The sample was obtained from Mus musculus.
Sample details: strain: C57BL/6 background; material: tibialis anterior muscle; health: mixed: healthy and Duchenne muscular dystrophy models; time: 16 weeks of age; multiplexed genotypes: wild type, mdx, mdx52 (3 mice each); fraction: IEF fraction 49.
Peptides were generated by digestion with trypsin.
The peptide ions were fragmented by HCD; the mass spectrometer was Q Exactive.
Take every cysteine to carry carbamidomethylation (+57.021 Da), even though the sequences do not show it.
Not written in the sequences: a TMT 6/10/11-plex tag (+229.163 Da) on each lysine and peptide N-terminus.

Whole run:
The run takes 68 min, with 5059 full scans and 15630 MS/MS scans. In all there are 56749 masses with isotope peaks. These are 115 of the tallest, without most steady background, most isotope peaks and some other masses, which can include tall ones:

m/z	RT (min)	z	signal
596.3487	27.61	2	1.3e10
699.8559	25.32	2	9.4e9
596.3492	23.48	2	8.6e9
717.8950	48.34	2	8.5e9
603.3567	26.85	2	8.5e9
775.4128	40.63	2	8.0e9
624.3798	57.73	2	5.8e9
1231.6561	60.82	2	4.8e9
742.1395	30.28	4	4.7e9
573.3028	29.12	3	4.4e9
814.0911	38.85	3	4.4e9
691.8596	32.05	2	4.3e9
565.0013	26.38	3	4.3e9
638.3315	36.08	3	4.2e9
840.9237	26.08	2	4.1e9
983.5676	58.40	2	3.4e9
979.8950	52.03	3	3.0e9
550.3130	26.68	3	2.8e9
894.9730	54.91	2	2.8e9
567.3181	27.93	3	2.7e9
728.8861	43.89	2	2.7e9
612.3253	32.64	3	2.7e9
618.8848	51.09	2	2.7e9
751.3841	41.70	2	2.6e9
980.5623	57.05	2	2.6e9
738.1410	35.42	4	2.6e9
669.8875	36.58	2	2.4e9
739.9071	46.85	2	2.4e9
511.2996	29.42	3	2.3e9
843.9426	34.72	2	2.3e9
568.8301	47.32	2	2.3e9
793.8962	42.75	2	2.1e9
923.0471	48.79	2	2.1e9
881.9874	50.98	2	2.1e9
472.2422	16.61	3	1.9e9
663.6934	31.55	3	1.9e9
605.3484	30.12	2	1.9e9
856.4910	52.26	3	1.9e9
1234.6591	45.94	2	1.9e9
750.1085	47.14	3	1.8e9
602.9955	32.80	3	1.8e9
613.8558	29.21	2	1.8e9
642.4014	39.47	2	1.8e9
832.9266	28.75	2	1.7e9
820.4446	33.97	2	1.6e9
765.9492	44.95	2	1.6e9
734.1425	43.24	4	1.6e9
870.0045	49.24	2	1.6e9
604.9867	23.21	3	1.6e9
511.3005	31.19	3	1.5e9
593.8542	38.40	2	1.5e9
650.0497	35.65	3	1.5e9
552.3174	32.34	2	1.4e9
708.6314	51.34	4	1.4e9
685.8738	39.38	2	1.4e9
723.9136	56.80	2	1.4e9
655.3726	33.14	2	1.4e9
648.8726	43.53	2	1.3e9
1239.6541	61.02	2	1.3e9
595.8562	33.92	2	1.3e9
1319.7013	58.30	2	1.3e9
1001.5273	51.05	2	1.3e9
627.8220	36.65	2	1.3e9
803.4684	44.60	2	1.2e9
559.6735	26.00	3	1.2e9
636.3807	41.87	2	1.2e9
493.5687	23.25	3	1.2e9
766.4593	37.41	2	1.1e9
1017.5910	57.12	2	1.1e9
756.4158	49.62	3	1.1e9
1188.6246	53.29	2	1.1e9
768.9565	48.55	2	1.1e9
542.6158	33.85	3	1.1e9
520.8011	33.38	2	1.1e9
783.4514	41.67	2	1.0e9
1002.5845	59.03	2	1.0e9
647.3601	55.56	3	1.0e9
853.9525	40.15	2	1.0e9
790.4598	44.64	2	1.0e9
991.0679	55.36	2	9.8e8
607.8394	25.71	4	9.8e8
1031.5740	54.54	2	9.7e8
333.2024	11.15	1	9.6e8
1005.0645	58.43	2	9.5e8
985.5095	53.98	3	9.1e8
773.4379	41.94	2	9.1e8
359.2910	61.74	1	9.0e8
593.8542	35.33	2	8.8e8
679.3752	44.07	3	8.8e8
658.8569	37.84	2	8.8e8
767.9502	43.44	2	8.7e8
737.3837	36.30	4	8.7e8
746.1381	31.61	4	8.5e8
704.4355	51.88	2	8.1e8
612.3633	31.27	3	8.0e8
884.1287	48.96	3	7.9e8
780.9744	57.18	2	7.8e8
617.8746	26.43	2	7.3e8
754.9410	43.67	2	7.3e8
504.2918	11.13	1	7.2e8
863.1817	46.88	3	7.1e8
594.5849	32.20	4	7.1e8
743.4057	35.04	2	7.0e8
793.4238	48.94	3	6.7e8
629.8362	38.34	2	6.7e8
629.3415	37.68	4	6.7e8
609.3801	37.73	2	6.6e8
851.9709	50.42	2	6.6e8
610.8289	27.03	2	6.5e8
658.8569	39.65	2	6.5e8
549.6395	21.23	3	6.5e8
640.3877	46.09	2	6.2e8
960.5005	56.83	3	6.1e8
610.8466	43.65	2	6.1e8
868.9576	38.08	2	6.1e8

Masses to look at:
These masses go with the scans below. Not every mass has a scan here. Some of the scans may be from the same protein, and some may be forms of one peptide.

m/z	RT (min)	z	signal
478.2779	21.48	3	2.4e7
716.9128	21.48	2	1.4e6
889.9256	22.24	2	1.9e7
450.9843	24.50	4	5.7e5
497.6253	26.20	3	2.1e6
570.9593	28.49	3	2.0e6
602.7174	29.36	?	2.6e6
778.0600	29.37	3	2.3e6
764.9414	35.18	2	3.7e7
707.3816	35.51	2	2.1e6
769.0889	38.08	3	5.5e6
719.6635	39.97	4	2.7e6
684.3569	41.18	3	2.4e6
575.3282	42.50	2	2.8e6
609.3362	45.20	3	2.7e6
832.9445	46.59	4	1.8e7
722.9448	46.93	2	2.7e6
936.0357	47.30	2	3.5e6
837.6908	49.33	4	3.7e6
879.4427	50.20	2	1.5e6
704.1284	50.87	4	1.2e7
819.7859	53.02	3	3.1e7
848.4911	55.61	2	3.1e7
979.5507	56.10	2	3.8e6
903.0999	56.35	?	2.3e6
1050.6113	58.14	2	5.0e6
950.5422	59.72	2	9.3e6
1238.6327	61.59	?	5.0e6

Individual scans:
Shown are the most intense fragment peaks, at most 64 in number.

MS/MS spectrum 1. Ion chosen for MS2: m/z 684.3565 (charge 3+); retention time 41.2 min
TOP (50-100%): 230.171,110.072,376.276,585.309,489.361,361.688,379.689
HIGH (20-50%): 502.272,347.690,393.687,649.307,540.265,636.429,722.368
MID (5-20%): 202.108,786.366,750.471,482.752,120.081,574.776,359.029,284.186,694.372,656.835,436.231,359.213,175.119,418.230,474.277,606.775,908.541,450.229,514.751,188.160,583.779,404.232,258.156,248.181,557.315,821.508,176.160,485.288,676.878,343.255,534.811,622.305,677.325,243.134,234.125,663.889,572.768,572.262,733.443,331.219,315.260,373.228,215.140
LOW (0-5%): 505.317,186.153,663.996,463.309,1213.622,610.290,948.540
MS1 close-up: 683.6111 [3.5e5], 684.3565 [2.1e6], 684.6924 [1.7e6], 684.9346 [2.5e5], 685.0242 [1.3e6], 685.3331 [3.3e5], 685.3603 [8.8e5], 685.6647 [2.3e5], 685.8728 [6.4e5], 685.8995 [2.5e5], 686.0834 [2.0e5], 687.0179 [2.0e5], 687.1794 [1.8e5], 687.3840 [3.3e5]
Candidate sequences:
1) EE[Methyl]M[Oxidation]HLEDSANFIK | about even
2) E[Methyl]EM[Oxidation]HLEDSANFIK | about even
These differ only in where the modification sits.
Assignments (top candidate):
- 110.072: imm H
- 120.081: imm F
- 215.140: internal-LE-CO
- 230.171: cleaved tag
- 243.134: internal-LE
- 331.219: a1
- 359.213: b1
- 376.276: y1
- 393.687: b4++
- 450.229: b5++
- 474.277: a2
- 489.361: y2
- 502.272: b2
- 514.751: b6++
- 572.262: b7++
- 572.768: b7++ M+1
- 585.309: b3-CH4SO
- 606.775: b8-H2O++
- 636.429: y3
- 649.307: b3
- 722.368: b4-CH4SO
- 733.443: y4-NH3
- 750.471: y4
- 786.366: b4
- 821.508: y5
- 908.541: y6

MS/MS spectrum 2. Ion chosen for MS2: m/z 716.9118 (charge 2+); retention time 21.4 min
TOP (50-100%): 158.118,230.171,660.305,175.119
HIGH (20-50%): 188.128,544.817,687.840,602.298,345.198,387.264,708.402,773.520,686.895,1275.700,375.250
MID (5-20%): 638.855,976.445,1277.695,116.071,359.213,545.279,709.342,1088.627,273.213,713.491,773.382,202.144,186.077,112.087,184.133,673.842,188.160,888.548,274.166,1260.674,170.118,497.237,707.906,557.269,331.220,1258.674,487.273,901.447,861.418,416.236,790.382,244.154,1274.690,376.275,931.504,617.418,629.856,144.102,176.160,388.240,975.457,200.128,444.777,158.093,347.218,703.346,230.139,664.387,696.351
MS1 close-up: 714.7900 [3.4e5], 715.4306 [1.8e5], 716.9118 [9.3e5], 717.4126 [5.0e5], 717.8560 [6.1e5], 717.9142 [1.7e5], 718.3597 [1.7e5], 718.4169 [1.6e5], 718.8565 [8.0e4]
Candidate sequences:
1) DAEDLQKR | almost certain
Assignments:
- 112.087: imm R-NH3
- 158.093: y1-NH3
- 175.119: y1
- 230.171: cleaved tag
- 345.198: b1
- 387.264: y4++
- 388.240: a2
- 416.236: b2
- 444.777: y5++
- 544.817: y7++
- 545.279: b3
- 629.856: b7++
- 660.305: b4
- 707.906: parent-H2O++
- 708.402: parent-NH3++
- 773.382: b5
- 773.520: y4
- 888.548: y5
- 901.447: b6
- 1088.627: y7

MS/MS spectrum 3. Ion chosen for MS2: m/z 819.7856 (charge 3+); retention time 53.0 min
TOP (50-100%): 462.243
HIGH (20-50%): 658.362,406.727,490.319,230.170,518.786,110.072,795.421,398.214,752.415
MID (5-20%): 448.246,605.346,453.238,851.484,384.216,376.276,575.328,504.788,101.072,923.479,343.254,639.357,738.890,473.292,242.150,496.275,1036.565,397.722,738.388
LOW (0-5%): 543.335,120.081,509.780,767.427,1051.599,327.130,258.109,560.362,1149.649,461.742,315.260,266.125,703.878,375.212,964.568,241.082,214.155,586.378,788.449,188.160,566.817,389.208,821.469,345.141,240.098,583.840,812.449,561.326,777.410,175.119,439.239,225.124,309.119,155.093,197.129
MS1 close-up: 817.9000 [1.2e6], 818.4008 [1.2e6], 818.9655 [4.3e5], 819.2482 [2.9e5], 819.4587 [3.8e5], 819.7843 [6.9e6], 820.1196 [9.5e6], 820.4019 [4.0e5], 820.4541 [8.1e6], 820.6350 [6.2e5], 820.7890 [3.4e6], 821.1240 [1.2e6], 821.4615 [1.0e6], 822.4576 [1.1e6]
Candidate sequences:
1) LE[Methyl]GDHQLLQESLVFDNK | highly likely
Assignments:
- 101.072: imm Q
- 110.072: imm H
- 120.081: imm F
- 214.155: internal-QL-CO
- 230.170: cleaved tag
- 240.098: internal-QE-H2O
- 242.150: internal-QL
- 258.109: internal-QE
- 266.125: internal-HQ
- 315.260: a1
- 327.130: internal-QES-H2O
- 343.254: b1
- 345.141: internal-QES
- 376.276: y1
- 389.208: b5-H2O++
- 398.214: b5++
- 453.238: b6-H2O++
- 462.243: b6++
- 473.292: y2-NH3
- 490.319: y2
- 509.780: b7-H2O++
- 518.786: b7++
- 543.335: b3
- 566.817: b8-NH3++
- 575.328: b8++
- 605.346: y3
- 639.357: b9++
- 658.362: b4
- 703.878: b10++
- 738.388: b11-H2O++
- 738.890: b11-H2O++ M+1
- 752.415: y4
- 767.427: a5
- 777.410: b5-H2O
- 795.421: b5
- 851.484: y5
- 923.479: b6
- 964.568: y6
- 1036.565: b7
- 1051.599: y7
- 1149.649: b8

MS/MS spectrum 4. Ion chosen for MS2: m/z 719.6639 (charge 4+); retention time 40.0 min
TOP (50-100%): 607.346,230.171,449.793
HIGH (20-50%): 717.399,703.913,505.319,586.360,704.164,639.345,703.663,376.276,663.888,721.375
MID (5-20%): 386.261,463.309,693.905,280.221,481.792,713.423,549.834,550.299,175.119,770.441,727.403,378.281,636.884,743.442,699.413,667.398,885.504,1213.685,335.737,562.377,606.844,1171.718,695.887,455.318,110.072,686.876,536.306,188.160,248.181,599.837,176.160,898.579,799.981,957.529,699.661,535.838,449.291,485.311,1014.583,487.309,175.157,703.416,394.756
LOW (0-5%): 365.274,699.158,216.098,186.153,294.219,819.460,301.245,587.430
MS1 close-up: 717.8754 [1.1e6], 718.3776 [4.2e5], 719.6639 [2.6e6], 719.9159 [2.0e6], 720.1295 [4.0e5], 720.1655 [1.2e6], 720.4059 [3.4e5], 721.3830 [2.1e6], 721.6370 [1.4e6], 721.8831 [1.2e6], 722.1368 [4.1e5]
Candidate sequences:
1) KM[Oxidation]LDAEDIVNTPKPDEK | almost certain
Assignments:
- 230.171: cleaved tag
- 294.219: b1++
- 376.276: y1
- 481.792: b4++
- 487.309: y2-H2O
- 505.319: y2
- 586.360: y6++
- 587.430: b1
- 636.884: y7++
- 639.345: b7++
- 667.398: internal-PKPD
- 686.876: b8-H2O++
- 693.905: y8++
- 695.887: b8++
- 703.663: parent-CH4SO++++
- 703.913: parent-CH4SO++++ M+1
- 704.164: parent-CH4SO++++ M+2
- 717.399: y4
- 743.442: y9++
- 799.981: y10++
- 898.579: b4-CH4SO
- 957.529: y13++
- 1171.718: y6
- 1213.685: b7-CH4SO

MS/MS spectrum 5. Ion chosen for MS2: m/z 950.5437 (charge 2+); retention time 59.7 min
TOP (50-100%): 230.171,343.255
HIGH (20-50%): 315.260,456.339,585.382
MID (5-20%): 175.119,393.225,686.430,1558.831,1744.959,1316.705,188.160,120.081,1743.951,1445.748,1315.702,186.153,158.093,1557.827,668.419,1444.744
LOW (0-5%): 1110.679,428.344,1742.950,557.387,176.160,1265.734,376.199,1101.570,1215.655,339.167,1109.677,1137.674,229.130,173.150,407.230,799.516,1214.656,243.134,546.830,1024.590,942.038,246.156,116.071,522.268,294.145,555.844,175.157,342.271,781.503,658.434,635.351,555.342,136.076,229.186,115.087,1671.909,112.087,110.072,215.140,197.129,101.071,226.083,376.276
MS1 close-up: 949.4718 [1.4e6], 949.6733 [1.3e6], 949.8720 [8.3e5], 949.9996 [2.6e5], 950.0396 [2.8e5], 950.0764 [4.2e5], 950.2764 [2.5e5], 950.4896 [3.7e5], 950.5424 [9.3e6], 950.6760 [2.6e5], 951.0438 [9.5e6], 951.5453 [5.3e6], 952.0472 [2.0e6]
Candidate sequences:
1) LLETID[Dehydrated]QLQLEFAR | highly likely
Assignments:
- 101.071: imm Q
- 112.087: imm R-NH3
- 120.081: imm F
- 158.093: y1-NH3
- 175.119: y1
- 197.129: internal-TI-H2O
- 215.140: internal-TI
- 226.083: internal-D[Dehydrated]Q
- 229.130: y2-NH3
- 230.171: cleaved tag
- 243.134: internal-LE
- 246.156: y2
- 315.260: a1
- 339.167: internal-ID[Dehydrated]Q
- 343.255: b1
- 376.199: y3-NH3
- 393.225: y3
- 428.344: a2
- 456.339: b2
- 522.268: y4
- 557.387: a3
- 585.382: b3
- 635.351: y5
- 658.434: a4
- 668.419: b4-H2O
- 686.430: b4
- 781.503: b5-H2O
- 799.516: b5
- 1024.590: b7
- 1101.570: y9
- 1109.677: a8
- 1110.679: a8 M+1
- 1137.674: b8
- 1214.656: y10
- 1215.655: y10 M+1
- 1265.734: b9
- 1315.702: y11
- 1316.705: y11 M+1
- 1444.744: y12
- 1445.748: y12 M+1
- 1557.827: y13

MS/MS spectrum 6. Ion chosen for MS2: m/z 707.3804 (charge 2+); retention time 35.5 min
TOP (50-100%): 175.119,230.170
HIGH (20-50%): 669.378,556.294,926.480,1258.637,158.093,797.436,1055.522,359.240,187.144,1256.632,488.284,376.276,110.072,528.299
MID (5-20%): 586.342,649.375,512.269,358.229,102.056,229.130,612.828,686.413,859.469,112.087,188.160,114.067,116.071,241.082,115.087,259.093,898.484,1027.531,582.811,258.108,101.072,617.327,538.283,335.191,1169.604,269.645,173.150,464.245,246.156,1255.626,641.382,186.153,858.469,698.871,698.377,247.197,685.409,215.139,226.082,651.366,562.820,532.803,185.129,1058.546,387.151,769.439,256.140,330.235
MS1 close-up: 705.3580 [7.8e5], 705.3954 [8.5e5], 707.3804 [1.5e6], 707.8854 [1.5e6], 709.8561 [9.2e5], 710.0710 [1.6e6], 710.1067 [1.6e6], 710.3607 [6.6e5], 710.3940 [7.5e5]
Candidate sequences:
1) D[Dehydrated]QTLQEELAR | more likely than not
2) DQT[Dehydrated]LQEELAR | less likely
These differ only in where the modification sits.
Assignments (top candidate):
- 101.072: imm Q
- 102.056: imm E
- 112.087: imm R-NH3
- 158.093: y1-NH3
- 175.119: y1
- 185.129: internal-LA
- 187.144: internal-TL-CO
- 215.139: internal-TL
- 229.130: y2-NH3
- 230.170: cleaved tag
- 241.082: internal-EE-H2O
- 246.156: y2
- 258.108: internal-QE
- 259.093: internal-EE
- 359.240: y3
- 387.151: internal-QEE
- 488.284: y4
- 528.299: a3
- 538.283: b3-H2O
- 556.294: b3
- 617.327: y5
- 641.382: a4
- 651.366: b4-H2O
- 669.378: b4
- 698.377: parent-H2O++
- 698.871: parent-NH3++
- 769.439: a5
- 797.436: b5
- 858.469: y7
- 898.484: a6
- 926.480: b6
- 1027.531: a7
- 1055.522: b7

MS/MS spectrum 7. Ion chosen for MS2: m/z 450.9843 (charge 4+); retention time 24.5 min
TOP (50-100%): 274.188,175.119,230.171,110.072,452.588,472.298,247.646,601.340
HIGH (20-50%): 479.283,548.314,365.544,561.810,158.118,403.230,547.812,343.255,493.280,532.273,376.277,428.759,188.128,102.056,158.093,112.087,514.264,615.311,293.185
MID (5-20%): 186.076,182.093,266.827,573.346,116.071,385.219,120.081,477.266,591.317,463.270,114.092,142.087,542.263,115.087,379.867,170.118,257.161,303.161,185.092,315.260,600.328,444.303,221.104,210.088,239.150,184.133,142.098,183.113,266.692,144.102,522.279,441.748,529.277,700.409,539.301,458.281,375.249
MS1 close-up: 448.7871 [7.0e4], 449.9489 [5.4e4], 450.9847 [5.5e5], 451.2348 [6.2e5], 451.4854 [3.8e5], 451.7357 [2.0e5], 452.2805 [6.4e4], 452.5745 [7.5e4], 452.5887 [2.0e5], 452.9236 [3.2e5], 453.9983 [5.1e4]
Candidate sequences:
1) LEEVREHM[Oxidation]EEVR | almost certain
Assignments:
- 102.056: imm E
- 110.072: imm H
- 112.087: imm R-NH3
- 158.093: y1-NH3
- 175.119: y1
- 230.171: cleaved tag
- 257.161: y2-NH3
- 274.188: y2
- 315.260: a1
- 343.255: b1
- 385.219: y3-H2O
- 403.230: y3
- 428.759: b5++
- 444.303: a2
- 472.298: b2
- 493.280: b6++
- 514.264: y4-H2O
- 522.279: internal-VREH
- 532.273: y4
- 561.810: b7++
- 573.346: a3
- 601.340: b3
- 615.311: y5-CH4SO
- 700.409: b4

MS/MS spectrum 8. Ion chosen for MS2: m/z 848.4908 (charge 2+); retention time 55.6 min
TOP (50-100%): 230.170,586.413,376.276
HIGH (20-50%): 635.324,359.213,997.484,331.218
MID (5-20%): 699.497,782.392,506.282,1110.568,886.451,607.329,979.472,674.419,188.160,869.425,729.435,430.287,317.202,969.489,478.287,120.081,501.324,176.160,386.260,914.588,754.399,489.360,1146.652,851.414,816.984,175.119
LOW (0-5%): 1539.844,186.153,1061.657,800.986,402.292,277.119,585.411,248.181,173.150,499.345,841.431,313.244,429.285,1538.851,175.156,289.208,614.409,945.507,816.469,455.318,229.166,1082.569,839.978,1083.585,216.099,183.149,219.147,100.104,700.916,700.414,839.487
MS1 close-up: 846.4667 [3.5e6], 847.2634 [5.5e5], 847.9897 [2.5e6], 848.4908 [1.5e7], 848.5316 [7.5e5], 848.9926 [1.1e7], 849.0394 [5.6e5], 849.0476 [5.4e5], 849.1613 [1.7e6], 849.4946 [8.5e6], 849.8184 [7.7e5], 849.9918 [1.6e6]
Candidate sequences:
1) EFEFSQLPLK | almost certain
Assignments:
- 120.081: imm F
- 216.099: internal-SQ
- 230.170: cleaved tag
- 277.119: internal-FE
- 331.218: a1
- 359.213: b1
- 376.276: y1
- 478.287: a2
- 489.360: y2
- 506.282: b2
- 586.413: y3
- 607.329: a3
- 635.324: b3
- 699.497: y4
- 754.399: a4
- 782.392: b4
- 839.487: parent-H2O++
- 839.978: parent-NH3++
- 841.431: a5
- 851.414: b5-H2O
- 869.425: b5
- 914.588: y6
- 969.489: a6
- 979.472: b6-H2O
- 997.484: b6
- 1061.657: y7
- 1082.569: a7
- 1110.568: b7

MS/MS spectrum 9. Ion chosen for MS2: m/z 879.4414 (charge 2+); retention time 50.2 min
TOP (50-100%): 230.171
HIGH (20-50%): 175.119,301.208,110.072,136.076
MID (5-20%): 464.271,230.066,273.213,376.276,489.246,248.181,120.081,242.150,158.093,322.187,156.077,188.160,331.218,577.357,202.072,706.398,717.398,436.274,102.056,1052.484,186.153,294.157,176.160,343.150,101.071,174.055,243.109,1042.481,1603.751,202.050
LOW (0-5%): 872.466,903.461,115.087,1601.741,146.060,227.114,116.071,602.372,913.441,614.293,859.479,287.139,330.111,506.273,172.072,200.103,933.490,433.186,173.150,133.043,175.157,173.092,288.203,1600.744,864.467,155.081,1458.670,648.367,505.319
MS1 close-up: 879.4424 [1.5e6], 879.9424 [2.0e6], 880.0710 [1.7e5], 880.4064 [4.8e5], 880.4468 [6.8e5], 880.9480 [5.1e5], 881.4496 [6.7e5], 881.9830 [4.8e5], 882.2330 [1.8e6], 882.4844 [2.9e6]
Candidate sequences:
1) AYLEGTCVEW[Dioxidation]LR | highly likely
Assignments:
- 102.056: imm E
- 133.043: imm C(cam)
- 136.076: imm Y
- 158.093: y1-NH3
- 175.119: y1
- 230.171: cleaved tag
- 273.213: a1
- 288.203: y2
- 301.208: b1
- 436.274: a2
- 464.271: b2
- 489.246: y3-NH3
- 506.273: y3
- 577.357: b3
- 706.398: b4
- 864.467: b6
- 1052.484: y8

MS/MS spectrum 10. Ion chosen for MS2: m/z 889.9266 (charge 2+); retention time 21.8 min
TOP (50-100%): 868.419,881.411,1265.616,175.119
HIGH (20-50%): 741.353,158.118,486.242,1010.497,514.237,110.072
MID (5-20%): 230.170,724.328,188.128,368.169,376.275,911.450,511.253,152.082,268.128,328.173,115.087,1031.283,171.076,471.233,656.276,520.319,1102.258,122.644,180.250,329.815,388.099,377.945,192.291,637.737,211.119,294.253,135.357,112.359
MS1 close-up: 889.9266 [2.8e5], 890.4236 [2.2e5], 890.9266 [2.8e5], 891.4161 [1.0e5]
Candidate sequences: not identified

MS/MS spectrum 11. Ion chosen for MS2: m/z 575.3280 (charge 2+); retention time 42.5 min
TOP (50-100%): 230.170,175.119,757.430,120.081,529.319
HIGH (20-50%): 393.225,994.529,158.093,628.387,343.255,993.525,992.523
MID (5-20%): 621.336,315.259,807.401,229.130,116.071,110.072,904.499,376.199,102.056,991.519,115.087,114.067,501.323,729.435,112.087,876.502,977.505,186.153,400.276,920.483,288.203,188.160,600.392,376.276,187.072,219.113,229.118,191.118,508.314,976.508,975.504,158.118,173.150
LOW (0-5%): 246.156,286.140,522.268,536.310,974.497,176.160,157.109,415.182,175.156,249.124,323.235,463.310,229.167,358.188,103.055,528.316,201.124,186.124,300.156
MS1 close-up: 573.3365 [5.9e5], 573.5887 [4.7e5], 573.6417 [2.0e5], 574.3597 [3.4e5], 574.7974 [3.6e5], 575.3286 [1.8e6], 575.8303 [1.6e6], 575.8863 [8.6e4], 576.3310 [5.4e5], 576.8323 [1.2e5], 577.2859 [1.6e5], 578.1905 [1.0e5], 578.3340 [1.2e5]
Candidate sequences:
1) LGEVEFAR | almost certain
Assignments:
- 102.056: imm E
- 112.087: imm R-NH3
- 120.081: imm F
- 157.109: y1-H2O
- 158.093: y1-NH3
- 175.119: y1
- 187.072: internal-GE
- 191.118: internal-FA-CO
- 201.124: internal-EV-CO
- 219.113: internal-FA
- 229.118: internal-EV
- 229.130: y2-NH3
- 230.170: cleaved tag
- 246.156: y2
- 286.140: internal-GEV
- 315.259: a1
- 343.255: b1
- 376.199: y3-NH3
- 393.225: y3
- 400.276: b2
- 415.182: internal-GEVE
- 501.323: a3
- 522.268: y4
- 529.319: b3
- 600.392: a4
- 621.336: y5
- 628.387: b4
- 729.435: a5
- 757.430: b5
- 807.401: y7
- 876.502: a6
- 904.499: b6

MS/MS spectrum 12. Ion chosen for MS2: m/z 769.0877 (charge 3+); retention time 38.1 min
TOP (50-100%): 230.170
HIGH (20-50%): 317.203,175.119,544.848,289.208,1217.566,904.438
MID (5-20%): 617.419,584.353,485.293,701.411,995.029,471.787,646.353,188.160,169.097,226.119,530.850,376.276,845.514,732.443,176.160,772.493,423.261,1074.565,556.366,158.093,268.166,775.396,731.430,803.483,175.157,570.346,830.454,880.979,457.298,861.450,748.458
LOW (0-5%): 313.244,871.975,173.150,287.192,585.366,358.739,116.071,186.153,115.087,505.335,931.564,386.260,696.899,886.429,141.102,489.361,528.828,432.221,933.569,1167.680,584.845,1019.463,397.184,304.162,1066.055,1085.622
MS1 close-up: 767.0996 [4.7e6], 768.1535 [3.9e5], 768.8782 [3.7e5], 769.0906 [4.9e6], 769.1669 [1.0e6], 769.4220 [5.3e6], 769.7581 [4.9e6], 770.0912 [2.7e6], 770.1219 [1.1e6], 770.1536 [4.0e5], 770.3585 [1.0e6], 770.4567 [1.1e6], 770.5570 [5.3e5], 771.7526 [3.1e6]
Candidate sequences:
1) SPAVFKPTDEETIQER | almost certain
Assignments:
- 141.102: internal-PA-CO
- 158.093: y1-NH3
- 169.097: internal-PA
- 175.119: y1
- 230.170: cleaved tag
- 268.166: internal-PAV
- 289.208: a1
- 304.162: y2
- 317.203: b1
- 386.260: a2
- 432.221: y3
- 457.298: a3
- 485.293: b3
- 505.335: internal-FK
- 544.848: b6++
- 556.366: internal-KPT
- 646.353: y5
- 701.411: b9++
- 731.430: b5
- 772.493: internal-PAVFK
- 775.396: y6
- 830.454: b11++
- 861.450: y12++
- 871.975: b12-H2O++
- 880.979: b12++
- 886.429: y7-H2O
- 904.438: y7
- 995.029: y15++
- 1019.463: y8
- 1217.566: y10

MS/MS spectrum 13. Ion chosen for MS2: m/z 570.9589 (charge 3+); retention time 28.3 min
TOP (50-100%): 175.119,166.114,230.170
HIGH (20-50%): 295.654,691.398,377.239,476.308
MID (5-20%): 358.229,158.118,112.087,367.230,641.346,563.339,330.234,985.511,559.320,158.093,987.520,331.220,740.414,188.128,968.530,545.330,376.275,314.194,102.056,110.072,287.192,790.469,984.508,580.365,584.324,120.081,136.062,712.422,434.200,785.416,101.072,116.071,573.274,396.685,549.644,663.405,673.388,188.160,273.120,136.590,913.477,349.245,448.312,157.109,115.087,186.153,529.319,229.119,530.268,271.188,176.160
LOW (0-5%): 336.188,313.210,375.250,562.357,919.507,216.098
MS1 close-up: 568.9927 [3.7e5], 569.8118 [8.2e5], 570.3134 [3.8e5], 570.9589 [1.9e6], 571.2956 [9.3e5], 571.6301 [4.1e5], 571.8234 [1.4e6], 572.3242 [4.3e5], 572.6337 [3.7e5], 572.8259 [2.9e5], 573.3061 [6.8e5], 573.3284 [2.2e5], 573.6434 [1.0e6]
Candidate sequences:
1) FVSQVESDSGDRR | almost certain
Assignments:
- 101.072: imm Q
- 102.056: imm E
- 112.087: imm R-NH3
- 120.081: imm F
- 157.109: y1-H2O
- 158.093: y1-NH3
- 166.114: y2++
- 175.119: y1
- 216.098: internal-SQ
- 229.119: internal-VE
- 230.170: cleaved tag
- 295.654: y5++
- 313.210: y2-H2O
- 314.194: y2-NH3
- 331.220: y2
- 349.245: a1
- 377.239: b1
- 396.685: y7++
- 448.312: a2
- 476.308: b2
- 545.330: b3-H2O
- 563.339: b3
- 573.274: y5-NH3
- 663.405: a4
- 673.388: b4-H2O
- 691.398: b4
- 790.469: b5
- 919.507: b6

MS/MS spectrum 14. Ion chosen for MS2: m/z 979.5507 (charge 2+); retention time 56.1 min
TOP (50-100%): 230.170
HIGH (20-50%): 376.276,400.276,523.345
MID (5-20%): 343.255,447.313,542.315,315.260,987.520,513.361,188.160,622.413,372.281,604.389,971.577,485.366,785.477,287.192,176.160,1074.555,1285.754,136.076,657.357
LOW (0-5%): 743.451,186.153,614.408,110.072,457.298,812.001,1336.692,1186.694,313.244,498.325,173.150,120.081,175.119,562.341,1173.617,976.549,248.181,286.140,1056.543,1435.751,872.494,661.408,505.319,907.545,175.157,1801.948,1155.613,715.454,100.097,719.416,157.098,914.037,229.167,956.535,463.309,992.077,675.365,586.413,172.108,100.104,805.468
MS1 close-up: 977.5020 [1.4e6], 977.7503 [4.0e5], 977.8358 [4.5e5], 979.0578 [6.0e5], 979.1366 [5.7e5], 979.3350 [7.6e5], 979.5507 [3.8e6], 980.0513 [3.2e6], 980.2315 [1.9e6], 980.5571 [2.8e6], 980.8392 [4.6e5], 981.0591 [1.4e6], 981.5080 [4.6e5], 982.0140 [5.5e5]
Candidate sequences:
1) LGLTEEDSVYVFK | almost certain
Assignments:
- 120.081: imm F
- 136.076: imm Y
- 230.170: cleaved tag
- 315.260: a1
- 343.255: b1
- 372.281: a2
- 376.276: y1
- 400.276: b2
- 485.366: a3
- 513.361: b3
- 523.345: y2
- 586.413: a4
- 614.408: b4
- 622.413: y3
- 715.454: a5
- 743.451: b5
- 785.477: y4
- 872.494: b6
- 971.577: y6
- 987.520: b7
- 1056.543: b8-H2O
- 1074.555: b8
- 1155.613: b9-H2O
- 1173.617: b9
- 1336.692: b10
- 1435.751: b11

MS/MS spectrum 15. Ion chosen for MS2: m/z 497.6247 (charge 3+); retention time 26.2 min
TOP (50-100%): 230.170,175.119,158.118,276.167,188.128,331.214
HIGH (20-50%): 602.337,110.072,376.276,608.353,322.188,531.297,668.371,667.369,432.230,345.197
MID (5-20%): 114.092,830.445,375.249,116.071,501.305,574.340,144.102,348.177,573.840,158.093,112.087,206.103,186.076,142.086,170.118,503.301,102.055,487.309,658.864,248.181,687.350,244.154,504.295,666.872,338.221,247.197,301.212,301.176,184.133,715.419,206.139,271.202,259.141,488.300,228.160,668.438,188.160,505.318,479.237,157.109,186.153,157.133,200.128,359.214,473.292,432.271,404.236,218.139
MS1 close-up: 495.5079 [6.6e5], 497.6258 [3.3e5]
Candidate sequences:
1) DSVALDKER | almost certain
Assignments:
- 102.055: imm E
- 112.087: imm R-NH3
- 157.109: y1-H2O
- 158.093: y1-NH3
- 175.119: y1
- 230.170: cleaved tag
- 331.214: y3++
- 345.197: b1
- 404.236: a2
- 432.230: b2
- 503.301: a3
- 531.297: b3
- 573.840: y8++
- 574.340: a4
- 602.337: b4
- 715.419: b5
- 830.445: b6

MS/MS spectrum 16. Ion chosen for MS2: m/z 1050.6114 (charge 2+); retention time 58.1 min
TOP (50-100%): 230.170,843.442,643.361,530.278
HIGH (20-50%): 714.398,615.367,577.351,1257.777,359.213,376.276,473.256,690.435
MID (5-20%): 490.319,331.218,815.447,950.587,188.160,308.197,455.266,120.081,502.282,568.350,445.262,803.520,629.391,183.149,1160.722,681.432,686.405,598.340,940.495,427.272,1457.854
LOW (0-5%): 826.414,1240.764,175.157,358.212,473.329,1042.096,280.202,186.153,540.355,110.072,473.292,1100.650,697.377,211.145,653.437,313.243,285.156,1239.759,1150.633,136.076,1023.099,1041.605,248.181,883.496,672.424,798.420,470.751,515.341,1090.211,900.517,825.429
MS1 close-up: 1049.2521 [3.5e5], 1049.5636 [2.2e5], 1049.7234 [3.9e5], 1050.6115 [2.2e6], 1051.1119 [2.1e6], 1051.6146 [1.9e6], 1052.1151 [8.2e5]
Candidate sequences:
1) ENGIAEPPIFLLSNK | more likely than not
2) ENGIAEPPIFLISNK | less likely
Leucine and isoleucine cannot be told apart here.
Assignments (top candidate):
- 120.081: imm F
- 183.149: internal-PI-CO
- 211.145: internal-PI
- 230.170: cleaved tag
- 285.156: internal-NGI
- 308.197: internal-PPI
- 331.218: a1
- 358.212: internal-PIF
- 359.213: b1
- 376.276: y1
- 445.262: a2
- 455.266: internal-PPIF
- 473.256: b2
- 473.292: y2-NH3
- 490.319: y2
- 502.282: a3
- 530.278: b3
- 568.350: internal-PPIFL
- 577.351: y3
- 615.367: a4
- 629.391: y9++
- 643.361: b4
- 672.424: y4-H2O
- 681.432: internal-PPIFLL
- 686.405: a5
- 690.435: y4
- 697.377: b5-NH3
- 714.398: b5
- 803.520: y5
- 815.447: a6
- 825.429: b6-H2O
- 826.414: b6-NH3
- 843.442: b6
- 940.495: b7
- 950.587: y6
- 1041.605: parent-H2O++
- 1042.096: parent-NH3++
- 1150.633: b9
- 1160.722: y8
- 1239.759: y9-H2O
- 1257.777: y9
- 1457.854: y11

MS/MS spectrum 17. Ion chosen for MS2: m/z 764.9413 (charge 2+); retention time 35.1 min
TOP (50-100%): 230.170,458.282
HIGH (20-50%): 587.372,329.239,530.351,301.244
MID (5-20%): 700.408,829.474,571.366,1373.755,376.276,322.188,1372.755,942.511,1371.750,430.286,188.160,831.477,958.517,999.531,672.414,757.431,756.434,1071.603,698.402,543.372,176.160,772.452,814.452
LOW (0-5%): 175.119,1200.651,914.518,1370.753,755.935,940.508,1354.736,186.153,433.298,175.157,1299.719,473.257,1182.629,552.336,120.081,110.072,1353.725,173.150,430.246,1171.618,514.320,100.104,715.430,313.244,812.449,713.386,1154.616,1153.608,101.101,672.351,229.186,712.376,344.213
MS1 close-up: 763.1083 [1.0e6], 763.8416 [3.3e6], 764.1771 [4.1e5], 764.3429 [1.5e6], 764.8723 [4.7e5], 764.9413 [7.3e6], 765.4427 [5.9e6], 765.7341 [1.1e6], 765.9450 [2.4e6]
Candidate sequences:
1) VELEGGQGPGK | almost certain
Assignments:
- 230.170: cleaved tag
- 301.244: a1
- 329.239: b1
- 376.276: y1
- 430.286: a2
- 433.298: y2
- 458.282: b2
- 530.351: y3
- 543.372: a3
- 571.366: b3
- 587.372: y4
- 672.414: a4
- 698.402: y5-NH3
- 700.408: b4
- 715.430: y5
- 755.935: parent-H2O++
- 756.434: parent-NH3++
- 757.431: b5
- 772.452: y6
- 812.449: y7-NH3
- 814.452: b6
- 829.474: y7
- 914.518: a7
- 940.508: y8-H2O
- 942.511: b7
- 958.517: y8
- 999.531: b8
- 1071.603: y9
- 1153.608: b10
- 1154.616: b10 M+1
- 1182.629: y10-H2O
- 1200.651: y10

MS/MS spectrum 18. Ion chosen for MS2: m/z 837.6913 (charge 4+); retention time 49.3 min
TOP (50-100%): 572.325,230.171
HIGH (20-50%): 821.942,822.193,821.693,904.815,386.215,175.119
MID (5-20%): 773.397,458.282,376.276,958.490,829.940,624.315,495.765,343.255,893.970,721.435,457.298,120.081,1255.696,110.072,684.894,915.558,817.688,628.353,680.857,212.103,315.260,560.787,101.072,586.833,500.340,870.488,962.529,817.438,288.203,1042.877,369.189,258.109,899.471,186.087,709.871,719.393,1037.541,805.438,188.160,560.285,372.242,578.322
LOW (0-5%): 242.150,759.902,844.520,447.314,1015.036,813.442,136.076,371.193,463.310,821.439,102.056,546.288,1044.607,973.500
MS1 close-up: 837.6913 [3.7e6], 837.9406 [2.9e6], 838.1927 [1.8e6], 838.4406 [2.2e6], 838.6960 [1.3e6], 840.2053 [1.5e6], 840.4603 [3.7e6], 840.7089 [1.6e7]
Candidate sequences:
1) LNDFRDEQIGQLQELM[Oxidation]QEATKPNR | almost certain
Assignments:
- 101.072: imm Q
- 102.056: imm E
- 120.081: imm F
- 175.119: y1
- 186.087: internal-GQ
- 212.103: internal-PN
- 230.171: cleaved tag
- 242.150: internal-QI
- 258.109: internal-EQ
- 315.260: a1
- 343.255: b1
- 369.189: y3-NH3
- 371.193: internal-EQI
- 372.242: y4++
- 386.215: y3
- 457.298: b2
- 458.282: y6++
- 495.765: b6++
- 560.285: b7++
- 560.787: b7++ M+1
- 572.325: b3
- 578.322: y8-NH3++
- 586.833: y8++
- 624.315: b8++
- 680.857: b9++
- 719.393: b4
- 773.397: b11++
- 821.693: parent-CH4SO++++
- 821.942: parent-CH4SO++++ M+1
- 822.193: parent-CH4SO++++ M+2
- 829.940: b12++
- 844.520: y5
- 893.970: b13++
- 915.558: y6
- 958.490: b14++
- 973.500: b6-NH3
- 1015.036: b15++
- 1044.607: y7
- 1255.696: y9-CH4SO

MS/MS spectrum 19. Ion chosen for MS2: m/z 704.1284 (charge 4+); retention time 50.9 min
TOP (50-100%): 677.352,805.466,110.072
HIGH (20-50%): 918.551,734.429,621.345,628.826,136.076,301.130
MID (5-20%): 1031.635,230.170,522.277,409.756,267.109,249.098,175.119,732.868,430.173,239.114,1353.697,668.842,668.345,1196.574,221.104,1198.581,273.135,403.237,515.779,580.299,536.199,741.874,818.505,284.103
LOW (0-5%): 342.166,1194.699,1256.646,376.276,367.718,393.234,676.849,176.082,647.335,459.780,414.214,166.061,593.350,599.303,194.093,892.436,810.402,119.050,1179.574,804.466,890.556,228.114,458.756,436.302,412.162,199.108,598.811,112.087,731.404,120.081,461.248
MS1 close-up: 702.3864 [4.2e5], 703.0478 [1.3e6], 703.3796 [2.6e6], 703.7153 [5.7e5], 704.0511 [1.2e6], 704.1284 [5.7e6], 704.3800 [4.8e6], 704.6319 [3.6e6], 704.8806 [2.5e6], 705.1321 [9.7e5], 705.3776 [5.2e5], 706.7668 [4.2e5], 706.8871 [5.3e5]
Candidate sequences:
1) YEVLALLYHEPPED[Dehydrated]DKASQR | about even
2) YEVLALLYHEPPEDD[Dehydrated]KASQR | about even
These differ only in where the modification sits.
Assignments (top candidate):
- 110.072: imm H
- 112.087: imm R-NH3
- 136.076: imm Y
- 175.119: y1
- 230.170: cleaved tag
- 239.114: internal-HE-CO
- 249.098: internal-HE-H2O
- 267.109: internal-HE
- 273.135: internal-YH-CO
- 301.130: internal-YH
- 393.234: b1
- 409.756: y5++
- 412.162: internal-YHE-H2O
- 414.214: internal-LYH
- 430.173: internal-YHE
- 458.756: y6-NH3++
- 461.248: y4
- 515.779: y7++
- 522.277: b2
- 536.199: internal-PPED[Dehydrated]D
- 580.299: y8++
- 593.350: a3
- 621.345: b3
- 628.826: y9++
- 668.345: y10-H2O++
- 668.842: y10-NH3++
- 677.352: y10++
- 732.868: y11-H2O++
- 734.429: b4
- 741.874: y11++
- 805.466: b5
- 810.402: y12++
- 818.505: y5
- 890.556: a6
- 918.551: b6
- 1031.635: b7
- 1194.699: b8
- 1256.646: y9
- 1353.697: y10

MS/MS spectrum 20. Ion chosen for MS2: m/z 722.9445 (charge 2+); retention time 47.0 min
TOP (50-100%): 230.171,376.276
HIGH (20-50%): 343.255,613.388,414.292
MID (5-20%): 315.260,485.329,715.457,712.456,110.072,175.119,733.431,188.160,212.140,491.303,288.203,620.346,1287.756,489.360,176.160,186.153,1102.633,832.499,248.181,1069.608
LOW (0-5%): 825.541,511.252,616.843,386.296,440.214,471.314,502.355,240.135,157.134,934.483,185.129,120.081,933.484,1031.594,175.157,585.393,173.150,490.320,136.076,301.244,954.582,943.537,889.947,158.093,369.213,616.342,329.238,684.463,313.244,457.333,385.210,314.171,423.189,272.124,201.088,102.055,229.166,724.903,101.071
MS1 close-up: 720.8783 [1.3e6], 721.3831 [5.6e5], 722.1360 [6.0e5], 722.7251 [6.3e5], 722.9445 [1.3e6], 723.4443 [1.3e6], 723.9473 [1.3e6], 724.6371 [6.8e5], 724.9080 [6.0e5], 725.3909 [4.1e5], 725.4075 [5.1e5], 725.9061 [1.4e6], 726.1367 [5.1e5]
Candidate sequences:
1) LAAQVLEDK | almost certain
Assignments:
- 101.071: imm Q
- 102.055: imm E
- 230.171: cleaved tag
- 315.260: a1
- 343.255: b1
- 376.276: y1
- 386.296: a2
- 414.292: b2
- 457.333: a3
- 485.329: b3
- 491.303: y2
- 585.393: a4
- 613.388: b4
- 620.346: y3
- 684.463: a5
- 712.456: b5
- 733.431: y4
- 825.541: b6
- 832.499: y5
- 943.537: y6-NH3
- 954.582: b7
- 1031.594: y7
- 1069.608: b8
- 1102.633: y8

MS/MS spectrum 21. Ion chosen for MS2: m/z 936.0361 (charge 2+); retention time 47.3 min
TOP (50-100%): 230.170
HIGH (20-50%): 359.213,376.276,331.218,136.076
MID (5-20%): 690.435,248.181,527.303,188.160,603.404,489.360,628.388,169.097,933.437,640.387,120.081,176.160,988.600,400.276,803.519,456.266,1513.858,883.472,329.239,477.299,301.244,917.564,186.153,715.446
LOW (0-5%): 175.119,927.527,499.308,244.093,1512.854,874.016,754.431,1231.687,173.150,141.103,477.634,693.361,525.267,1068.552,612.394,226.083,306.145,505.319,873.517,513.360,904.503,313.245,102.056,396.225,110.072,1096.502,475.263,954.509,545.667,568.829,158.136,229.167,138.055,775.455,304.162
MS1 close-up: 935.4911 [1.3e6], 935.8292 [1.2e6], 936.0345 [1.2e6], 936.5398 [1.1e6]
Candidate sequences:
1) EPALNEANLSNLK | almost certain
Assignments:
- 102.056: imm E
- 141.103: internal-PA-CO
- 169.097: internal-PA
- 226.083: internal-NE-H2O
- 230.170: cleaved tag
- 244.093: internal-NE
- 331.218: a1
- 359.213: b1
- 376.276: y1
- 396.225: internal-PALN
- 456.266: b2
- 489.360: y2
- 499.308: a3
- 525.267: internal-PALNE
- 527.303: b3
- 603.404: y3
- 612.394: a4
- 640.387: b4
- 690.435: y4
- 754.431: b5
- 803.519: y5
- 883.472: b6
- 917.564: y6
- 927.527: parent-NH3++
- 954.509: b7
- 988.600: y7
- 1068.552: b8
- 1231.687: y9
- 1512.854: y12
- 1513.858: y12 M+1

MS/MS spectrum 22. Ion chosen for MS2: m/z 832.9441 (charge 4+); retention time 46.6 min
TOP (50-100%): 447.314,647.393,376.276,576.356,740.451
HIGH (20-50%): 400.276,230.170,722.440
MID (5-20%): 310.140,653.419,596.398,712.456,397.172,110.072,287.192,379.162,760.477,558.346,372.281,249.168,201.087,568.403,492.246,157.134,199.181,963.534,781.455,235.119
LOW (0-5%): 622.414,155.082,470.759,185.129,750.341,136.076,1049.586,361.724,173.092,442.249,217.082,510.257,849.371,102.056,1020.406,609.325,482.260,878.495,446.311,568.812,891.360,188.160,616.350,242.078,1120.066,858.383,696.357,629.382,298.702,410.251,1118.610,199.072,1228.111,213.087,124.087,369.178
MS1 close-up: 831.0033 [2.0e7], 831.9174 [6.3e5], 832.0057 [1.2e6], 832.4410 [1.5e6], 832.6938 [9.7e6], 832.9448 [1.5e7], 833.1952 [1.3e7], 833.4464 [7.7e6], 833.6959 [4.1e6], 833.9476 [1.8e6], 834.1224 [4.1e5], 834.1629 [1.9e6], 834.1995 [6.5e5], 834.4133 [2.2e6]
Candidate sequences:
1) GLPVGSPPDSIVSPHHTSEDSELIAEAK with an M+1 precursor | highly likely
Assignments:
- 102.056: imm E
- 110.072: imm H
- 157.134: internal-IA-CO
- 173.092: internal-AE-CO
- 185.129: internal-IA
- 199.072: internal-SE-H2O
- 201.087: internal-AE
- 213.087: internal-PD
- 217.082: internal-SE
- 230.170: cleaved tag
- 235.119: internal-PH
- 287.192: b1
- 310.140: internal-PPD
- 372.281: a2
- 376.276: y1
- 397.172: internal-SPPD
- 400.276: b2
- 447.314: y2
- 510.257: internal-PPDSI
- 558.346: y3-H2O
- 568.403: a4
- 576.356: y3
- 596.398: b4
- 609.325: internal-PPDSIV
- 629.382: y4-H2O
- 647.393: y4
- 653.419: b5
- 712.456: a6
- 722.440: b6-H2O
- 740.451: b6
- 760.477: y5
- 1049.586: b9
- 1118.610: b10-H2O
- 1120.066: b20++
- 1228.111: b22++

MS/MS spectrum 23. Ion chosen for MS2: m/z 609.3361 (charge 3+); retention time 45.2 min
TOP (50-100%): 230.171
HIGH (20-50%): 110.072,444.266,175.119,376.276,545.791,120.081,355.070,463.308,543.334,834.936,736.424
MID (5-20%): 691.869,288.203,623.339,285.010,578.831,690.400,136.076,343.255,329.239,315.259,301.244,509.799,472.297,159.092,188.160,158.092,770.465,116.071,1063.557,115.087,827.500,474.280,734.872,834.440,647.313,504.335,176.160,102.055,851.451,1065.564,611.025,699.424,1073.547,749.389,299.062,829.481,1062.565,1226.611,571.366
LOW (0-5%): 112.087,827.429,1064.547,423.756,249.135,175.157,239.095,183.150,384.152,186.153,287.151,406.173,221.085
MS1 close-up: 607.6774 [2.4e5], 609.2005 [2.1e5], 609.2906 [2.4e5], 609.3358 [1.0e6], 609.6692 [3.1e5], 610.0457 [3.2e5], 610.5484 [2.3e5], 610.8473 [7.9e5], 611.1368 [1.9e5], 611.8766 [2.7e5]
Candidate sequences:
1) VDVFREDLCSK | almost certain
Assignments:
- 102.055: imm E
- 112.087: imm R-NH3
- 120.081: imm F
- 230.171: cleaved tag
- 301.244: a1
- 329.239: b1
- 376.276: y1
- 423.756: b5++
- 444.266: b2
- 463.308: y2
- 543.334: b3
- 545.791: b7++
- 623.339: y3
- 690.400: b4
- 691.869: y9++
- 736.424: y4
- 749.389: y10++
- 829.481: b5-NH3
- 851.451: y5
- 1073.547: b7-NH3

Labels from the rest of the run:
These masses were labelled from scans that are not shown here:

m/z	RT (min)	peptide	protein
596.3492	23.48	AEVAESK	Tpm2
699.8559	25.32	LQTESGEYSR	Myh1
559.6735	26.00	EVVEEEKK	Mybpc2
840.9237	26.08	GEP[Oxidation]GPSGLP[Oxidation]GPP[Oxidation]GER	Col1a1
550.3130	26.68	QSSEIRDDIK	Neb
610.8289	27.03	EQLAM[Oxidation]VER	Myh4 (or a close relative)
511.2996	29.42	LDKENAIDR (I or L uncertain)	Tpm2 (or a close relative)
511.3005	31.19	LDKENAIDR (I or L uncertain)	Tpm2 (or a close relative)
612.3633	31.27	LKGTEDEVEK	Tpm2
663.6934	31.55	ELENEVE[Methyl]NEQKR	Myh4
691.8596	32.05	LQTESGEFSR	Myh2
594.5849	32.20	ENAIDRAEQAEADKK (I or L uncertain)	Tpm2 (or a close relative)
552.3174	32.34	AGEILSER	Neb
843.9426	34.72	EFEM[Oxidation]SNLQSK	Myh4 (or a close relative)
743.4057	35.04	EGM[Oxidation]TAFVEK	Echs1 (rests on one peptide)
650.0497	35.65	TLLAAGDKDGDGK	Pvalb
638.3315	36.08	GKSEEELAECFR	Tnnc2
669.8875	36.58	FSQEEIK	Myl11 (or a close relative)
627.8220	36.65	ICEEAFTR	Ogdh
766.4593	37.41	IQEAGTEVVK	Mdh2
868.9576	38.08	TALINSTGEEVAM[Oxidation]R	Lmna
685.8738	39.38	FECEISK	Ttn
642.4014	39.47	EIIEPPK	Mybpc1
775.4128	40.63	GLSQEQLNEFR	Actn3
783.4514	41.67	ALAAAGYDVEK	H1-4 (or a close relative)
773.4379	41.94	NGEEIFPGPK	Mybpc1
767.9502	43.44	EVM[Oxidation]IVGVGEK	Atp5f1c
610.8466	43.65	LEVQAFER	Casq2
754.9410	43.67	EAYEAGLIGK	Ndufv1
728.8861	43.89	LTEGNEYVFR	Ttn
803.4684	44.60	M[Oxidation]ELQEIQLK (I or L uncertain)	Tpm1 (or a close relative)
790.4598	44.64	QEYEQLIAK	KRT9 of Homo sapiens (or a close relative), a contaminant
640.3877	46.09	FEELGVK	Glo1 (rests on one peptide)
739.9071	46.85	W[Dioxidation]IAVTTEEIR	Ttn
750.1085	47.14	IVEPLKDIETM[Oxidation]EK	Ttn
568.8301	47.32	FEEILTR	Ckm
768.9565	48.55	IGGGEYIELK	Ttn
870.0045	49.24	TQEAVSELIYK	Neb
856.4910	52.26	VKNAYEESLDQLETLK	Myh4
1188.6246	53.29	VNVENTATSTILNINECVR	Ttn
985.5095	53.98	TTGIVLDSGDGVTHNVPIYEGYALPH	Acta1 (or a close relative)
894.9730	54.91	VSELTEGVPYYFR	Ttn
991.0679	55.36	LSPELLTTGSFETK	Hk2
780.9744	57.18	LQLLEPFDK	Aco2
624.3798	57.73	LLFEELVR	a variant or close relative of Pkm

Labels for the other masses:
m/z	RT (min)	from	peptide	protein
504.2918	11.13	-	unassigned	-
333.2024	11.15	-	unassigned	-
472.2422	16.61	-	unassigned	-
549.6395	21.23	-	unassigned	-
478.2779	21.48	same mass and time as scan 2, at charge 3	DAEDLQKR	Apoe
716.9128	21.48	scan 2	DAEDLQKR	Apoe
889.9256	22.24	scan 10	unassigned	-
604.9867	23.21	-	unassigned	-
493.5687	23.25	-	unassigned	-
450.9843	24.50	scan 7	LEEVREHM[Oxidation]EEVR	Apoe
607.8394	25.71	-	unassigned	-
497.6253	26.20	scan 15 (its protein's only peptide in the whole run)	DSVALDKER	Zc3h13 (rests on one peptide)
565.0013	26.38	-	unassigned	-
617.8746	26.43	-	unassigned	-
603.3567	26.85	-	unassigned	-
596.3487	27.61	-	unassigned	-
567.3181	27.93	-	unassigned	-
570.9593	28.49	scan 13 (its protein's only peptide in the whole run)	FVSQVESDSGDRR	Gck (rests on one peptide)
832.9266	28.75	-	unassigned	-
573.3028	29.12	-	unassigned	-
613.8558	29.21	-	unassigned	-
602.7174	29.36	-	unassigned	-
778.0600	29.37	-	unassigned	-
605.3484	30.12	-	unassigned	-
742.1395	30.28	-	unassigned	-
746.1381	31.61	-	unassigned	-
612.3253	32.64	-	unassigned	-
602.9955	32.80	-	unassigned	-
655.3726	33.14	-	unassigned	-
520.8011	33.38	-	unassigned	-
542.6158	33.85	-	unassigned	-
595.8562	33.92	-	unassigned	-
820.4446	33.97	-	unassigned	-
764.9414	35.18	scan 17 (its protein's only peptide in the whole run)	VELEGGQGPGK	Itga7 (rests on one peptide)
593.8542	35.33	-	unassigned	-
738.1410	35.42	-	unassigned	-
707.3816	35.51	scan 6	D[Dehydrated]QTLQEELAR (site uncertain)	Actn3
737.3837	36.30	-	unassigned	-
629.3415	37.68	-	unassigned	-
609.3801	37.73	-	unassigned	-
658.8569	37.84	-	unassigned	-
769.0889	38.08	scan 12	SPAVFKPTDEETIQER	Iigp1
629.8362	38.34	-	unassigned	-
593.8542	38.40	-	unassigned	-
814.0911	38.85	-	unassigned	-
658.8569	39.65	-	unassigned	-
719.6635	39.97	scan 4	KM[Oxidation]LDAEDIVNTPKPDEK	Actn3
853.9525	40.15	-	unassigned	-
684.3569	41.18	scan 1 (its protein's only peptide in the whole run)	EE[Methyl]M[Oxidation]HLEDSANFIK (site uncertain)	Atp2a2 (rests on one peptide)
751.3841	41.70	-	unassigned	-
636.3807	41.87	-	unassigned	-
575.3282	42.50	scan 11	LGEVEFAR	Actn3
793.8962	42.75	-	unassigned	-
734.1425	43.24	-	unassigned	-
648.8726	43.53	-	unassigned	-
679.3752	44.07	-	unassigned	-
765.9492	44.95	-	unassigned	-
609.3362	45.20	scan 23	VDVFREDLCSK	Psme1
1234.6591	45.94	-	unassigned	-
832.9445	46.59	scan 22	GLPVGSPPDSIVSPHHTSEDSELIAEAK with an M+1 precursor	Utrn
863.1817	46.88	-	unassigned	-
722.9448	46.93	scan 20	LAAQVLEDK	Casq1
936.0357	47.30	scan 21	EPALNEANLSNLK	Psme1
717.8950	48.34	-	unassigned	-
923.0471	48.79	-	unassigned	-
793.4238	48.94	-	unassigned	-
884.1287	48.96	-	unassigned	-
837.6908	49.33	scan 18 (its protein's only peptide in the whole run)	LNDFRDEQIGQLQELM[Oxidation]QEATKPNR	Sdhaf3 (rests on one peptide)
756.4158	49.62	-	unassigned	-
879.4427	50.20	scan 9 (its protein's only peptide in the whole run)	AYLEGTCVEW[Dioxidation]LR	H2-K1 (or a close relative) (rests on one peptide)
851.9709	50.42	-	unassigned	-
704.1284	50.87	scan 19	YEVLALLYHEPPED[Dehydrated]DKASQR (site uncertain)	Casq1
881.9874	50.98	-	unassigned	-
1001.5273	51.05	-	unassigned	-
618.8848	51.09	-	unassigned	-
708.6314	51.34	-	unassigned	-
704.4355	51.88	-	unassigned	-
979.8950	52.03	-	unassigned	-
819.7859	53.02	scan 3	LE[Methyl]GDHQLLQESLVFDNK	Actn3
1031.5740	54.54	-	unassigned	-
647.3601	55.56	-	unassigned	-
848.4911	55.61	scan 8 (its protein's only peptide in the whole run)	EFEFSQLPLK	Srprb (rests on one peptide)
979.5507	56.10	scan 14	LGLTEEDSVYVFK	Casq1
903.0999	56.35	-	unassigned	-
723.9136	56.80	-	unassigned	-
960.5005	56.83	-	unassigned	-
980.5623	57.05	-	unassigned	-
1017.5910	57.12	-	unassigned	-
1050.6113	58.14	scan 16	ENGIAEPPIFLLSNK (I or L uncertain)	Iigp1
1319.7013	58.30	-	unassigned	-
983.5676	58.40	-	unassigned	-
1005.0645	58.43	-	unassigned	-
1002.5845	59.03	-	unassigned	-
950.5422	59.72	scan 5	LLETID[Dehydrated]QLQLEFAR	Actn3
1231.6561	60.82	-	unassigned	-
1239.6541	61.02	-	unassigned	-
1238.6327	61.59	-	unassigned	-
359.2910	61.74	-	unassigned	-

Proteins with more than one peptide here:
- Scans 2 and 7: 2 peptides of Apolipoprotein E (Apoe, P08226). These scans cover residues 161-168 and 239-250 of its 311 residues.
- Scans 3, 4, 5, 6 and 11: 5 peptides of Alpha-actinin-3 (Actn3, O88990). These scans cover residues 233-249, 516-529, 628-637, 701-717 and 795-802 of its 900 residues.
- Scans 12 and 16: 2 peptides of Interferon-inducible GTPase 1 (Iigp1, Q9QZ85). These scans cover residues 219-233 and 347-362 of its 413 residues.
- Scans 14, 19 and 20: 3 peptides of Calsequestrin-1 (Casq1, O09165). These scans cover residues 64-83, 94-102 and 121-133 of its 405 residues.
- Scans 21 and 23: 2 peptides of Proteasome activator complex subunit 1 (Psme1, P97371). These scans cover residues 14-24 and 46-58 of its 249 residues.